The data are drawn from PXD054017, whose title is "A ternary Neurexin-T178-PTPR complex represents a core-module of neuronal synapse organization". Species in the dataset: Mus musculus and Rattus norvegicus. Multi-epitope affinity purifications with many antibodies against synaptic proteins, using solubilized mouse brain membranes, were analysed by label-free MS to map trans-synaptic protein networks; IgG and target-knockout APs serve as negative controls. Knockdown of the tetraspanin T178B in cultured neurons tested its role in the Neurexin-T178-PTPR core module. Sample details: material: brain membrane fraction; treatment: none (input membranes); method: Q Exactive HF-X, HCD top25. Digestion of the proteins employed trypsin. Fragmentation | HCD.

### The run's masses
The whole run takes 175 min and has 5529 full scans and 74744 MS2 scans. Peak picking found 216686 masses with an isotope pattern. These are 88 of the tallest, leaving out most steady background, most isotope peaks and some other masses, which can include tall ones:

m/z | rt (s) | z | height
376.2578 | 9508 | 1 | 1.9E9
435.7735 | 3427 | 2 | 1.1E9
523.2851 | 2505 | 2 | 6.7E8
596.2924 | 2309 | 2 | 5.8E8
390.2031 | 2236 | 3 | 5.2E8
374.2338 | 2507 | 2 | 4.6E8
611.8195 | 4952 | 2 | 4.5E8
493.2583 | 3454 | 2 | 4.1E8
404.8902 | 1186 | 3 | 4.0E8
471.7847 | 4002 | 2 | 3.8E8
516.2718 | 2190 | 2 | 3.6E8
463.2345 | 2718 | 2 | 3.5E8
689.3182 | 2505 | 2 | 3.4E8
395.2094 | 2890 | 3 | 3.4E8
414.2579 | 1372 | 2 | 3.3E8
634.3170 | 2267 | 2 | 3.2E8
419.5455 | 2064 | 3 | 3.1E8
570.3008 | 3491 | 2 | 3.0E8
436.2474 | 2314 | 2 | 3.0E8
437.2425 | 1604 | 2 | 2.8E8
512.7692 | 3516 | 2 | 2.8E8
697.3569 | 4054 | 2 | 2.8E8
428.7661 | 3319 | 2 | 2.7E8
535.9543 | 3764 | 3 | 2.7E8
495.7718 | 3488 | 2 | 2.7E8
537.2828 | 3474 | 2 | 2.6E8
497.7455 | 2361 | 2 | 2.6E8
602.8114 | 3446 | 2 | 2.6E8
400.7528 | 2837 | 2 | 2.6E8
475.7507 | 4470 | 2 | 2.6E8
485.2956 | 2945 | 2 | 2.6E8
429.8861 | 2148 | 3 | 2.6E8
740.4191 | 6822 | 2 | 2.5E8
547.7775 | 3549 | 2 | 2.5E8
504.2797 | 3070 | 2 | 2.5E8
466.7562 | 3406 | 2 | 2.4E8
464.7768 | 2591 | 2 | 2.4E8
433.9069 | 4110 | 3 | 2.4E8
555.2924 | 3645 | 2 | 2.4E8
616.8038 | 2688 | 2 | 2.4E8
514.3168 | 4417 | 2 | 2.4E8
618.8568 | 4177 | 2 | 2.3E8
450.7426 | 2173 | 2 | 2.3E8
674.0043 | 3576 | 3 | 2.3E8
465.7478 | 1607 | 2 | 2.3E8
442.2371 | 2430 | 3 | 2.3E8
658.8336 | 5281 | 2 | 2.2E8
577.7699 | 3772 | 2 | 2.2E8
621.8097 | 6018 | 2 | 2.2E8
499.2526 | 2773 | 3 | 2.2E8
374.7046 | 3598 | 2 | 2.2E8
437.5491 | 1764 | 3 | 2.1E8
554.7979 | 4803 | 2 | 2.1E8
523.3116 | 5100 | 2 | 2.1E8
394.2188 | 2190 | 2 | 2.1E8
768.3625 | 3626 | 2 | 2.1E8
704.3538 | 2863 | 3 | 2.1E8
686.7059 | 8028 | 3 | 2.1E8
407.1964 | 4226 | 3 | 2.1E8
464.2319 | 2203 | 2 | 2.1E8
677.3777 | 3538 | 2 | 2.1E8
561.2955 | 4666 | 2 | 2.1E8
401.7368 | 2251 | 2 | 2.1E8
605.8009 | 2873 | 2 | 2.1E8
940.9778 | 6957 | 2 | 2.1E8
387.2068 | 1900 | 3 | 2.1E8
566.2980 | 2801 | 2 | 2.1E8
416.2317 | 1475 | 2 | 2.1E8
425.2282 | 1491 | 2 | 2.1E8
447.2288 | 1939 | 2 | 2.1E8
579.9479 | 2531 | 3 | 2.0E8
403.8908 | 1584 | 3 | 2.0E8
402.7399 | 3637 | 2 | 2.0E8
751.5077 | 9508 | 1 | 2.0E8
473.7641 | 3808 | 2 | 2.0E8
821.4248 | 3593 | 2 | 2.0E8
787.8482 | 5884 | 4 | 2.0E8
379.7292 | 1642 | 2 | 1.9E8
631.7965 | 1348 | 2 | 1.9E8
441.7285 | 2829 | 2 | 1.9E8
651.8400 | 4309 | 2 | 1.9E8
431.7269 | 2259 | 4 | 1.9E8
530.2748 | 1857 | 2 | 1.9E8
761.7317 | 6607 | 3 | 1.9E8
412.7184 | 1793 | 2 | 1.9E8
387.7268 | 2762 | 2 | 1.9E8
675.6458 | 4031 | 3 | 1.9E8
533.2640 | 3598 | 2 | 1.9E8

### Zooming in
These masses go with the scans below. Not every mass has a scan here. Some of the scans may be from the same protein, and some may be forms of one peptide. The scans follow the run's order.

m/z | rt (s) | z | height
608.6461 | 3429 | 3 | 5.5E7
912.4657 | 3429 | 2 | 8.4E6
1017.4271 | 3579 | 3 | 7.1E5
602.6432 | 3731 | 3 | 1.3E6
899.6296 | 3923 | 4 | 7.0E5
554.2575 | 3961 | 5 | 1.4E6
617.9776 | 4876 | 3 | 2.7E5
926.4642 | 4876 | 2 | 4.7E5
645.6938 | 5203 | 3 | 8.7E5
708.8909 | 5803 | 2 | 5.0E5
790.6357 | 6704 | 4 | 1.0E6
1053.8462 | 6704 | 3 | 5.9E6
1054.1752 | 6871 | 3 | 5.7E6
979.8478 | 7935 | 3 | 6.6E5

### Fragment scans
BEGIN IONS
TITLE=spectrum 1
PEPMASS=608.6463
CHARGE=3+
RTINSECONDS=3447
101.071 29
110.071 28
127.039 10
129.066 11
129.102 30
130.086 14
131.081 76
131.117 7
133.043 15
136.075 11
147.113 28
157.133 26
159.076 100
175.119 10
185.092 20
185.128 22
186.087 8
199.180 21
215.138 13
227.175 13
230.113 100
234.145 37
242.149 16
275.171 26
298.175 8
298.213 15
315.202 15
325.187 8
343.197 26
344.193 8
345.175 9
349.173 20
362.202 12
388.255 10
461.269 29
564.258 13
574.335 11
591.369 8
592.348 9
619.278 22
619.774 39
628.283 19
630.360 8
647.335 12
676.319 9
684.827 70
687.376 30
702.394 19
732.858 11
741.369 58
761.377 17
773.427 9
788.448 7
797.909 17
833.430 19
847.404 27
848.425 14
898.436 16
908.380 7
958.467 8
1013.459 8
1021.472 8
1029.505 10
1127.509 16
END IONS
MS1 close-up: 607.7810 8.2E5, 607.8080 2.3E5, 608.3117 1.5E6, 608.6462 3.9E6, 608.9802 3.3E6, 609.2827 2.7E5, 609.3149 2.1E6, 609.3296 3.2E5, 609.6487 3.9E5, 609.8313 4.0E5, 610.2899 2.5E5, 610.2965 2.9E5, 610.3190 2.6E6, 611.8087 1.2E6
Candidate: SAALLLQNDHNADVQSK [99%]
Protein: Ankyrin-2 (Ank2, Q8C8R3)
Fragment annotation: [(147.113, "y1"), (234.145, "y2"), (362.202, "y3"), (461.269, "y4"), (647.335, "y6"), (761.377, "y7"), (898.436, "y8"), (1013.459, "y9"), (1127.509, "y10"), (564.258, "y10^2"), (628.283, "y11^2"), (684.827, "y12^2"), (741.369, "y13^2"), (797.909, "y14^2"), (833.430, "y15^2"), (159.076, "b2"), (230.113, "b3"), (343.197, "b4"), (129.102, "y1-H2O"), (130.086, "y1-NH3"), (344.193, "y3-H2O"), (345.175, "y3-NH3"), (619.278, "y11-H2O^2"), (619.774, "y11-NH3^2"), (676.319, "y12-NH3^2"), (732.858, "y13-NH3^2"), (325.187, "b4-H2O"), (131.081, "a2"), (315.202, "a4"), (157.133, "internal AL-CO"), (185.128, "internal AL"), (186.087, "internal NA"), (199.180, "internal LL-CO"), (227.175, "internal LL"), (242.149, "internal LQ"), (298.213, "internal ALL"), (101.071, "Imm-Q"), (110.071, "Imm-H")]

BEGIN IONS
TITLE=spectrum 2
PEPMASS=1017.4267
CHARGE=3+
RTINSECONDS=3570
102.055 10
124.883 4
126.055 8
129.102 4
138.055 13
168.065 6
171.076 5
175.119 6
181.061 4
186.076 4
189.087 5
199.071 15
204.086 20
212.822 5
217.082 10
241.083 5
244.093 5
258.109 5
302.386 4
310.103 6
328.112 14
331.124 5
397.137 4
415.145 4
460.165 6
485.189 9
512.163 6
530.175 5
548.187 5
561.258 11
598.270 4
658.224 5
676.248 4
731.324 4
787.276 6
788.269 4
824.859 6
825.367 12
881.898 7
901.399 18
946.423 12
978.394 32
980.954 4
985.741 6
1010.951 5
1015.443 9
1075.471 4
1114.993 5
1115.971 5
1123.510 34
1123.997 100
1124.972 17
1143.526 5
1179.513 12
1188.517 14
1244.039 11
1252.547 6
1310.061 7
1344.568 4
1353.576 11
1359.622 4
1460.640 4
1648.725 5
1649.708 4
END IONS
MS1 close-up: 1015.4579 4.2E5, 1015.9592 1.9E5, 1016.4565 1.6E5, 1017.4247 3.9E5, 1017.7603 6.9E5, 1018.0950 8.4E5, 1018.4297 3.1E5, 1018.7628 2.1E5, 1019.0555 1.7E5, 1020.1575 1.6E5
Candidate: ESESDQEPEEEIGMTSEKNPQDEQER [99%]
Protein: a variant or close relative of Ankyrin-2 (Ank2, Q8C8R3)
Fragment annotation: [(175.119, "y1"), (561.258, "y4"), (901.399, "y7"), (1015.443, "y8"), (1143.526, "y9"), (1359.622, "y11"), (1460.640, "y12"), (1648.725, "y14"), (824.859, "y14^2"), (1123.510, "y19^2"), (217.082, "b2"), (548.187, "b5"), (676.248, "b6"), (1075.471, "b19^2"), (1123.997, "b20^2"), (1310.061, "b23^2"), (1344.568, "y23-NH3^2"), (199.071, "b2-H2O"), (328.112, "b3-H2O"), (415.145, "b4-H2O"), (530.175, "b5-H2O"), (658.224, "b6-H2O"), (787.276, "b7-H2O"), (788.269, "b7-NH3"), (1114.993, "b20-H2O^2"), (1179.513, "b21-NH3^2"), (102.055, "a1"), (189.087, "a2"), (244.093, "internal DQ"), (258.109, "internal QE"), (331.124, "internal SDQ"), (460.165, "internal ESDQ"), (485.189, "internal EPEE"), (598.270, "internal PEEEI"), (1649.708, "y14 M+1")]

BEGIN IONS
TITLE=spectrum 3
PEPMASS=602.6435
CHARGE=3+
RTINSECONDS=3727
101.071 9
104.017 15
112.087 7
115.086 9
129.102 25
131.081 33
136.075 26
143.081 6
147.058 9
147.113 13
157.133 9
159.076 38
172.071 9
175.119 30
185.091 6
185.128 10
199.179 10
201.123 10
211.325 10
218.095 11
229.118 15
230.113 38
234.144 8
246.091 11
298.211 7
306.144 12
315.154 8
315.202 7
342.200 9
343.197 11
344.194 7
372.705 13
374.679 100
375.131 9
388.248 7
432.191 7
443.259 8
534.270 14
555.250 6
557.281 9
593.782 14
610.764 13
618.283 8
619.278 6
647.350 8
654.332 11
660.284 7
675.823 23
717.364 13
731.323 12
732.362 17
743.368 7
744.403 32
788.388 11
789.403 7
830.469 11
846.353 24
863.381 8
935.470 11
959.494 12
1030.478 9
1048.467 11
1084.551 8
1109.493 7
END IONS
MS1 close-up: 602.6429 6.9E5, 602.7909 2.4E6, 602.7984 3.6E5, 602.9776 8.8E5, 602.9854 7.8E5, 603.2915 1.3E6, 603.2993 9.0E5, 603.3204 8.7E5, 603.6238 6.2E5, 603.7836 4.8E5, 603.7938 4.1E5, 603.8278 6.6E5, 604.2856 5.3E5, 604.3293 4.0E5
Candidate: unassigned

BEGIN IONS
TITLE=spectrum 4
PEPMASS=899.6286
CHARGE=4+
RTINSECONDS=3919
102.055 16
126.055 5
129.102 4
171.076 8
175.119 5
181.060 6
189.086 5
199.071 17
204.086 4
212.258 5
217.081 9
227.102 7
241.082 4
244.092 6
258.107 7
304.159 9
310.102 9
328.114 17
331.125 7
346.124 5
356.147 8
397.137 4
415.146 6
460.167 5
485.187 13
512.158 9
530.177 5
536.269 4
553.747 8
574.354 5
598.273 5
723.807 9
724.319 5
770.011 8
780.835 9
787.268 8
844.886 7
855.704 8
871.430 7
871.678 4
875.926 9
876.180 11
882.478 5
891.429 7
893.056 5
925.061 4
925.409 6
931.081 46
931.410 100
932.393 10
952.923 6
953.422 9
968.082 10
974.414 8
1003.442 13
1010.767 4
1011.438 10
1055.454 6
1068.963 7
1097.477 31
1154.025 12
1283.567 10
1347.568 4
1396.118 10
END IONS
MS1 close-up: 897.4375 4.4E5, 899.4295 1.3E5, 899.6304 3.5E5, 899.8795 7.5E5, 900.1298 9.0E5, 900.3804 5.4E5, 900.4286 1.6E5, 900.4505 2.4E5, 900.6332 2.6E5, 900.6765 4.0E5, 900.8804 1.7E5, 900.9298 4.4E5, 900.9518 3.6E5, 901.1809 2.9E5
Against scan 2, this peptide measures about 545.23 Da heavier. Shared peaks include that scan's b2 and y1. Moved by the same mass, divided by the ion's charge: scan 2's y14^2 to 1097.477 (y18^2 here), y19^2 to 1396.118 (y23^2 here).
Candidate: ESESDQEPEEEIGMTSEKNPQDEQERMEER [99%]
Protein: a variant or close relative of Ankyrin-2 (Ank2, Q8C8R3)
Fragment annotation: [(175.119, "y1"), (304.159, "y2"), (553.747, "y8^2"), (723.807, "y11^2"), (780.835, "y12^2"), (844.886, "y13^2"), (952.923, "y15^2"), (1003.442, "y16^2"), (1068.963, "y17^2"), (1097.477, "y18^2"), (1154.025, "y19^2"), (855.704, "y21^3"), (1347.568, "y22^2"), (1396.118, "y23^2"), (931.081, "y23^3"), (217.081, "b2"), (346.124, "b3"), (1011.438, "b26^3"), (199.071, "b2-H2O"), (328.114, "b3-H2O"), (415.146, "b4-H2O"), (530.177, "b5-H2O"), (787.268, "b7-H2O"), (102.055, "a1"), (189.086, "a2"), (227.102, "internal EP"), (244.092, "internal DQ"), (258.107, "internal QE"), (331.125, "internal SDQ"), (356.147, "internal EPE"), (460.167, "internal ESDQ"), (485.187, "internal EPEE"), (598.273, "internal PEEEI"), (724.319, "y11^2 M+1"), (931.410, "y23^3 M+1"), (953.422, "y15^2 M+1")]

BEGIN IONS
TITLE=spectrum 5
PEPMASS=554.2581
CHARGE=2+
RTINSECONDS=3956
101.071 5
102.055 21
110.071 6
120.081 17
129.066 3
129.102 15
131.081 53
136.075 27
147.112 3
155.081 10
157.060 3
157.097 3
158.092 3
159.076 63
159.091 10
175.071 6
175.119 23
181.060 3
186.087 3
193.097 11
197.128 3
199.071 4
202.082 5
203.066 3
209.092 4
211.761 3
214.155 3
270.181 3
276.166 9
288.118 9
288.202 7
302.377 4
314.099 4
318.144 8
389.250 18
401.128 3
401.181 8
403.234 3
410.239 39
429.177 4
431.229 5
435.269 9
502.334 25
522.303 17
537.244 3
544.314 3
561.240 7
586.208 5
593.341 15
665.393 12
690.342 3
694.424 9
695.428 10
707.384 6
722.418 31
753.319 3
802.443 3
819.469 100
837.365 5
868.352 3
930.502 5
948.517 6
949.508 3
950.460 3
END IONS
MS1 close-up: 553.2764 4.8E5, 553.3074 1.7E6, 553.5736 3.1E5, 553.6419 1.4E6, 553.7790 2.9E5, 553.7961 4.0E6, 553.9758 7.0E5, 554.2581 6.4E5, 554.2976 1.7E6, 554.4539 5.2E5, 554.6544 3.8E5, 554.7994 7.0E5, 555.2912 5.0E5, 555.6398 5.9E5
Candidate: (-17.03)-QSDSNASFLR [98%]
Protein: a variant or close relative of Ankyrin-2 (Ank2, Q8C8R3)
Fragment annotation: [(175.119, "y1"), (288.202, "y2"), (435.269, "y3"), (522.303, "y4"), (593.341, "y5"), (707.384, "y6"), (199.071, "b2"), (314.099, "b3"), (401.128, "b4"), (586.208, "b6"), (158.092, "y1-NH3"), (181.060, "b2-H2O"), (101.071, "Imm-Q"), (120.081, "Imm-F")]
Looks chimeric with: SAEPGYLLTR (2+), giving b2 159.076, y2 276.166, b3 288.118, y3 389.250, y4 502.334, y5 665.393, y6 722.418, y7 819.469, y8 948.517

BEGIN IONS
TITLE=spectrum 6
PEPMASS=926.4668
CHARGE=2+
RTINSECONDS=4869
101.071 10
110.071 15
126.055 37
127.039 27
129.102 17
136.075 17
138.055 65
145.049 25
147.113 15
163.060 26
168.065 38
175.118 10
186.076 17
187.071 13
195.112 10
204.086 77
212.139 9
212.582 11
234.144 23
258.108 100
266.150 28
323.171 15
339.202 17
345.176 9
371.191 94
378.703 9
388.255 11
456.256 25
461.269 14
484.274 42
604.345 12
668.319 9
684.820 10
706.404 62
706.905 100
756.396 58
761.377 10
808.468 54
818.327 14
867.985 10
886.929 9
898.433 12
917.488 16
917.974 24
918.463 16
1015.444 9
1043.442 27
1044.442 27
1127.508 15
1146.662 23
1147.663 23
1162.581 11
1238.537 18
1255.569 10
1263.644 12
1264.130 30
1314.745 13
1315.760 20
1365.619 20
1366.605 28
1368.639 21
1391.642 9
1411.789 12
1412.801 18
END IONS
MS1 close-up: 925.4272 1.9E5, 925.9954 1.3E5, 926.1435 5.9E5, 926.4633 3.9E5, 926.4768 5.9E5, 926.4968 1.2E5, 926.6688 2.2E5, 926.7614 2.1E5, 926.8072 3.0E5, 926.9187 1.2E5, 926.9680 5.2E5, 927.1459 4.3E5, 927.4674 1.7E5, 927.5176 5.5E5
Compared with scan 1, the neutral mass is about 28.00 Da heavier. The peaks in common include scan 1's y1, y2, y4, y7, y8, y10 and y12^2. Moved by the same mass: that scan's b3 to 258.108, b4 to 371.191.
Candidate: (+27.99)-SAALLLQNDHNADVQSK [85%] or S(+27.99)AALLLQNDHNADVQSK [5%]
Protein: Ankyrin-2 (Ank2, Q8C8R3)
Fragment annotation (first sequence): [(147.113, "y1"), (234.144, "y2"), (461.269, "y4"), (761.377, "y7"), (898.433, "y8"), (1127.508, "y10"), (1255.569, "y11"), (1368.639, "y12"), (684.820, "y12^2"), (187.071, "b2"), (258.108, "b3"), (371.191, "b4"), (484.274, "b5"), (1391.642, "b13"), (129.102, "y1-H2O"), (345.176, "y3-NH3"), (1238.537, "y11-NH3"), (101.071, "Imm-Q"), (110.071, "Imm-H")]

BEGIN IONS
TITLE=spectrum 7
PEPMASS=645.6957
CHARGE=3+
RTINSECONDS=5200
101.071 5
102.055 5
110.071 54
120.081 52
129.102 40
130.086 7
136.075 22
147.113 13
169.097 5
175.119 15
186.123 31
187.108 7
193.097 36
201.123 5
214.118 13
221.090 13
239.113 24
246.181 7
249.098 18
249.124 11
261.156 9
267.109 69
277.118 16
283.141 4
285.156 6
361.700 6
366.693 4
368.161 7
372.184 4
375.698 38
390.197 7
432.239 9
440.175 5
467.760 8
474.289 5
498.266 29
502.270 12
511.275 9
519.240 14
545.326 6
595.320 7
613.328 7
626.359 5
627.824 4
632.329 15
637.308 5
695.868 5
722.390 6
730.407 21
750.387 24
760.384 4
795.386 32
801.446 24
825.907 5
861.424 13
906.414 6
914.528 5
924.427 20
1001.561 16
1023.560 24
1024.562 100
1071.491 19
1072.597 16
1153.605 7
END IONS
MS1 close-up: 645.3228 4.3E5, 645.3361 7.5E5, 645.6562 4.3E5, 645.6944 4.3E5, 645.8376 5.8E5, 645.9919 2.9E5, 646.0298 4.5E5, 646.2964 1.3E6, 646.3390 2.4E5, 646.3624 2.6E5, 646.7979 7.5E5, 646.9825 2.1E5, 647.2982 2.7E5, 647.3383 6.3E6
Candidate: KGNT(+27.99)ALHIASLAGQAEVVK [55%] or (+27.99)-KGNTALHIASLAGQAEVVK [5%] or anything else [40%]
Protein: Ankyrin-2 (Ank2, Q8C8R3) (or a close relative), if the peptide is right
Fragment annotation (first sequence): [(147.113, "y1"), (246.181, "y2"), (474.289, "y4"), (545.326, "y5"), (730.407, "y7"), (801.446, "y8"), (914.528, "y9"), (1001.561, "y10"), (1072.597, "y11"), (186.123, "b2"), (613.328, "b6"), (750.387, "b7"), (375.698, "b7^2"), (432.239, "b8^2"), (467.760, "b9^2"), (511.275, "b10^2"), (695.868, "b14^2"), (129.102, "y1-H2O"), (130.086, "y1-NH3"), (169.097, "b2-NH3"), (283.141, "b3-NH3"), (595.320, "b6-H2O"), (366.693, "b7-H2O^2"), (502.270, "b10-H2O^2"), (722.390, "b15-H2O^2"), (101.071, "Imm-Q"), (102.055, "Imm-E"), (110.071, "Imm-H")]

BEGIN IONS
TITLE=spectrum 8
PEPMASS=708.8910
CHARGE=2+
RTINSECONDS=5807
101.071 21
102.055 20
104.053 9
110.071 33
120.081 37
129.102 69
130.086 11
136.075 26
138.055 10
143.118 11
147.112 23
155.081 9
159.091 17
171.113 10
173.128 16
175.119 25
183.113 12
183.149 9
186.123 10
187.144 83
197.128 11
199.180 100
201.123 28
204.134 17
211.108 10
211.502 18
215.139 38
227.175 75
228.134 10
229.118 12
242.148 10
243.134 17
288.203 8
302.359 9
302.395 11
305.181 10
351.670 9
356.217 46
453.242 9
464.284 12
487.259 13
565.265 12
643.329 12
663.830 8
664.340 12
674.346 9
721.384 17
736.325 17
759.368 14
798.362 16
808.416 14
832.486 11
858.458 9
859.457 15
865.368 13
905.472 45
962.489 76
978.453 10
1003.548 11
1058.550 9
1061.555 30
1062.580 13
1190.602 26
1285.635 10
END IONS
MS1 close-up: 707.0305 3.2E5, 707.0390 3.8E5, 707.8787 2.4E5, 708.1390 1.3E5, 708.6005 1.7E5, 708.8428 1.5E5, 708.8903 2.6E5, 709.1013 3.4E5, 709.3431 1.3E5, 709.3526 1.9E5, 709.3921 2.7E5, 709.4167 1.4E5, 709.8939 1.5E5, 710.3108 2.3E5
Candidate: LIEVGPSGAQ(+0.98)FLGK [95%]
Protein: a variant or close relative of Ankyrin-2 (Ank2, Q8C8R3)
Fragment annotation: [(147.112, "y1"), (204.134, "y2"), (464.284, "y4"), (721.384, "y7"), (808.416, "y8"), (905.472, "y9"), (453.242, "y9^2"), (962.489, "y10"), (1061.555, "y11"), (1190.602, "y12"), (227.175, "b2"), (356.217, "b3"), (129.102, "y1-H2O"), (130.086, "y1-NH3"), (186.123, "y2-H2O"), (199.180, "a2"), (143.118, "internal LG-CO"), (155.081, "internal GP"), (171.113, "internal LG"), (201.123, "internal EV-CO"), (211.108, "internal EV-H2O"), (215.139, "internal IE-CO"), (229.118, "internal EV"), (243.134, "internal IE"), (102.055, "Imm-E"), (120.081, "Imm-F")]

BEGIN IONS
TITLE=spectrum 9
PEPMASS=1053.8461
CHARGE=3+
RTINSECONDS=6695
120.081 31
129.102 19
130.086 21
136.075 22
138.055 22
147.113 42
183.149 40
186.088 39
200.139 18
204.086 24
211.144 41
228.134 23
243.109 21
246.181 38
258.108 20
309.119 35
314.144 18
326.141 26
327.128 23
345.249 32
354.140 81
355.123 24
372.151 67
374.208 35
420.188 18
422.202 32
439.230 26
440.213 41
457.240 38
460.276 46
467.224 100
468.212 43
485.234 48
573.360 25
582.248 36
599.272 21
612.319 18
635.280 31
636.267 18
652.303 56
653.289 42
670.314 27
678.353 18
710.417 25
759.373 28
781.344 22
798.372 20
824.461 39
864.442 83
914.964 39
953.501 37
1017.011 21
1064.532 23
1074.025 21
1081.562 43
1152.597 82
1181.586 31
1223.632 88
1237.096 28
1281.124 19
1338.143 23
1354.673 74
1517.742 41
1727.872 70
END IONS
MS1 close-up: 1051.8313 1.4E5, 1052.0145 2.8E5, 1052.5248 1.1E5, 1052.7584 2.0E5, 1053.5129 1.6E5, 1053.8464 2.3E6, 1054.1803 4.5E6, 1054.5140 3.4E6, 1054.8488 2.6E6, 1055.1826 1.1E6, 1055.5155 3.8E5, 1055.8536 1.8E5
Candidate: EGANINAQSQNGFTPLYMAAQENHIDVVK [99%]
Protein: Ankyrin-2 (Ank2, Q8C8R3)
Fragment annotation: [(147.113, "y1"), (246.181, "y2"), (345.249, "y3"), (460.276, "y4"), (573.360, "y5"), (710.417, "y6"), (824.461, "y7"), (953.501, "y8"), (1081.562, "y9"), (1152.597, "y10"), (1223.632, "y11"), (612.319, "y11^2"), (1354.673, "y12"), (1517.742, "y13"), (759.373, "y13^2"), (1727.872, "y15"), (864.442, "y15^2"), (914.964, "y16^2"), (1017.011, "y18^2"), (1074.025, "y19^2"), (1181.586, "y21^2"), (1281.124, "y23^2"), (1338.143, "y24^2"), (258.108, "b3"), (372.151, "b4"), (485.234, "b5"), (599.272, "b6"), (670.314, "b7"), (798.372, "b8"), (129.102, "y1-H2O"), (130.086, "y1-NH3"), (1064.532, "y9-NH3"), (1237.096, "y22-NH3^2"), (354.140, "b4-H2O"), (355.123, "b4-NH3"), (467.224, "b5-H2O"), (468.212, "b5-NH3"), (582.248, "b6-NH3"), (652.303, "b7-H2O"), (653.289, "b7-NH3"), (781.344, "b8-NH3"), (457.240, "a5"), (183.149, "internal PL-CO"), (186.088, "internal AN"), (200.139, "internal NI-CO"), (211.144, "internal PL"), (228.134, "internal NI"), (243.109, "internal QN"), (314.144, "internal NAQ"), (374.208, "internal PLY"), (420.188, "internal NGFT"), (120.081, "Imm-F"), (136.075, "Imm-Y")]

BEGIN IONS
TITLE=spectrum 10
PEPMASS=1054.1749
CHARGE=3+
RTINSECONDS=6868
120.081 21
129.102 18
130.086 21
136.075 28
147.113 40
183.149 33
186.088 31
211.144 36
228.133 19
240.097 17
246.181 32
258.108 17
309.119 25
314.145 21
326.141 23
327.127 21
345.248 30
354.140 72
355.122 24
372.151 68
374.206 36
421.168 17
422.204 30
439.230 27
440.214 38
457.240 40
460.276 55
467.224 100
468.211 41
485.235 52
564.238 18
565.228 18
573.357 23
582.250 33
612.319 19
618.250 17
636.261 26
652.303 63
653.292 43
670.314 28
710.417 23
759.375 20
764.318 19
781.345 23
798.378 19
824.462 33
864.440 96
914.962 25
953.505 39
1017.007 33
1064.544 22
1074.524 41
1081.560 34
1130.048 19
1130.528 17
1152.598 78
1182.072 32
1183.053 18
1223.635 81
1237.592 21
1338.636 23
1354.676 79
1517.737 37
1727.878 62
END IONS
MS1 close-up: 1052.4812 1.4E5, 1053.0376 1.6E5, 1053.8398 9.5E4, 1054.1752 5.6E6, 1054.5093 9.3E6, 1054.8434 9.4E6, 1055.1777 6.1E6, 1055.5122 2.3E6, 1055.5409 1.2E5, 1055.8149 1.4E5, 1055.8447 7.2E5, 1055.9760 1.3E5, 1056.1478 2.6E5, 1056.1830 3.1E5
Against scan 9, the neutral mass is about 0.99 Da heavier. Shared peaks include that scan's y11^2, y12, y13, y13^2, y15, y15^2, y16^2 and y18^2. Moved by the same mass, divided by the ion's charge: scan 9's y19^2 to 1074.524, y21^2 to 1182.072, y24^2 to 1338.636.
Candidate: EGANINAQSQN(+0.98)GFTPLYMAAQENHIDVVK [98%]
Protein: Ankyrin-2 (Ank2, Q8C8R3)
Fragment annotation: [(147.113, "y1"), (246.181, "y2"), (345.248, "y3"), (460.276, "y4"), (573.357, "y5"), (710.417, "y6"), (824.462, "y7"), (953.505, "y8"), (1081.560, "y9"), (1152.598, "y10"), (1223.635, "y11"), (612.319, "y11^2"), (1354.676, "y12"), (1517.737, "y13"), (759.375, "y13^2"), (1727.878, "y15"), (864.440, "y15^2"), (914.962, "y16^2"), (1017.007, "y18^2"), (1074.524, "y19^2"), (1182.072, "y21^2"), (1338.636, "y24^2"), (258.108, "b3"), (372.151, "b4"), (485.235, "b5"), (670.314, "b7"), (798.378, "b8"), (129.102, "y1-H2O"), (130.086, "y1-NH3"), (1064.544, "y9-NH3"), (1130.048, "y20-NH3^2"), (1237.592, "y22-NH3^2"), (240.097, "b3-H2O"), (354.140, "b4-H2O"), (355.122, "b4-NH3"), (467.224, "b5-H2O"), (468.211, "b5-NH3"), (582.250, "b6-NH3"), (652.303, "b7-H2O"), (653.292, "b7-NH3"), (781.345, "b8-NH3"), (457.240, "a5"), (183.149, "internal PL-CO"), (186.088, "internal AN"), (211.144, "internal PL"), (228.133, "internal NI"), (314.145, "internal NAQ"), (374.206, "internal PLY"), (421.168, "internal N(+0.98)GFT"), (120.081, "Imm-F"), (136.075, "Imm-Y")]

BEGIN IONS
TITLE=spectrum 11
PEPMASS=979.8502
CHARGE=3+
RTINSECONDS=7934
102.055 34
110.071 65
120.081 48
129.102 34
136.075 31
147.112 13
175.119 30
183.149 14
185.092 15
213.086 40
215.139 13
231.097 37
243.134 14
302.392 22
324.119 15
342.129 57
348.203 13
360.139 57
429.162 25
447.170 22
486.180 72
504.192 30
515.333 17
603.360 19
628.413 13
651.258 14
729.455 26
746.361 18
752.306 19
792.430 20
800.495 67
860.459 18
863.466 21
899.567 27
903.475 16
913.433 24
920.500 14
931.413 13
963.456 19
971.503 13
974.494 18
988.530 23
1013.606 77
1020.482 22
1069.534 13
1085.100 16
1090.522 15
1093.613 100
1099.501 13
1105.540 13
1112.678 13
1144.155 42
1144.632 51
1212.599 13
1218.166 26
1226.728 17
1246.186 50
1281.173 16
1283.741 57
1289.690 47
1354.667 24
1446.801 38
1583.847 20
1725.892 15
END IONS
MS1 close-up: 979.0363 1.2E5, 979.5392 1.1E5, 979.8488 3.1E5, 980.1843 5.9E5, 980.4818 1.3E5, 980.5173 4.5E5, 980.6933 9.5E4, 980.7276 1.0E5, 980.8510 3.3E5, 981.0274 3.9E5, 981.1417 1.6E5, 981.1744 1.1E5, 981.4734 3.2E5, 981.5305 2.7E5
Candidate: (+27.99)-TTESGFTPLHIAAHYGNVNVATLLLNR [85%] or anything else [15%]
Protein: Ankyrin-2 (Ank2, Q8C8R3)
Fragment annotation: [(175.119, "y1"), (515.333, "y4"), (628.413, "y5"), (729.455, "y6"), (800.495, "y7"), (899.567, "y8"), (1013.606, "y9"), (1112.678, "y10"), (1226.728, "y11"), (1283.741, "y12"), (1446.801, "y13"), (1583.847, "y14"), (792.430, "y14^2"), (863.466, "y16^2"), (988.530, "y18^2"), (1093.613, "y20^2"), (1144.155, "y21^2"), (1246.186, "y23^2"), (1289.690, "y24^2"), (231.097, "b2"), (360.139, "b3"), (447.170, "b4"), (504.192, "b5"), (651.258, "b6"), (752.306, "b7"), (1099.501, "b10"), (1212.599, "b11"), (1354.667, "b13"), (746.361, "b14^2"), (913.433, "b17^2"), (1069.534, "b20^2"), (1085.100, "y20-NH3^2"), (1281.173, "y24-NH3^2"), (213.086, "b2-H2O"), (342.129, "b3-H2O"), (429.162, "b4-H2O"), (486.180, "b5-H2O"), (102.055, "a1"), (215.139, "internal TL"), (348.203, "internal PLH"), (603.360, "internal PLHIAA"), (110.071, "Imm-H"), (120.081, "Imm-F"), (136.075, "Imm-Y")]

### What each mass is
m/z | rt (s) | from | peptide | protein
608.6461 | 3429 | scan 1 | SAALLLQNDHNADVQSK | Ank2
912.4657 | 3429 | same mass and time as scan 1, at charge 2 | SAALLLQNDHNADVQSK | Ank2
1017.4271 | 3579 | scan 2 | ESESDQEPEEEIGMTSEKNPQDEQER | a variant or close relative of Ank2
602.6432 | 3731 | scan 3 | no label | -
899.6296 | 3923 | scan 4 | ESESDQEPEEEIGMTSEKNPQDEQERMEER | a variant or close relative of Ank2
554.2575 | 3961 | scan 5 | (-17.03)-QSDSNASFLR | a variant or close relative of Ank2
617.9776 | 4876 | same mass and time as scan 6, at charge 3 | (+27.99)-SAALLLQNDHNADVQSK (site uncertain) | Ank2
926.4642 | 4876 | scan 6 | (+27.99)-SAALLLQNDHNADVQSK (site uncertain) | Ank2
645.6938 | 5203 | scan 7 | KGNT(+27.99)ALHIASLAGQAEVVK (uncertain) | Ank2 (or a close relative), if the peptide is right
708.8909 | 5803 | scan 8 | LIEVGPSGAQ(+0.98)FLGK | a variant or close relative of Ank2
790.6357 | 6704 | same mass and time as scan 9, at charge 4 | EGANINAQSQNGFTPLYMAAQENHIDVVK | Ank2
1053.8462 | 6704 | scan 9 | EGANINAQSQNGFTPLYMAAQENHIDVVK | Ank2
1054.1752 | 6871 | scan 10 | EGANINAQSQN(+0.98)GFTPLYMAAQENHIDVVK | Ank2
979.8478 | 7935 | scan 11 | (+27.99)-TTESGFTPLHIAAHYGNVNVATLLLNR | Ank2

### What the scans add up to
- Scans 1, 2, 4, 5, 6, 8, 9, 10 and 11: 7 peptides of Ankyrin-2 (Ank2, Q8C8R3) or of its close relatives. Scan 7 may belong here too.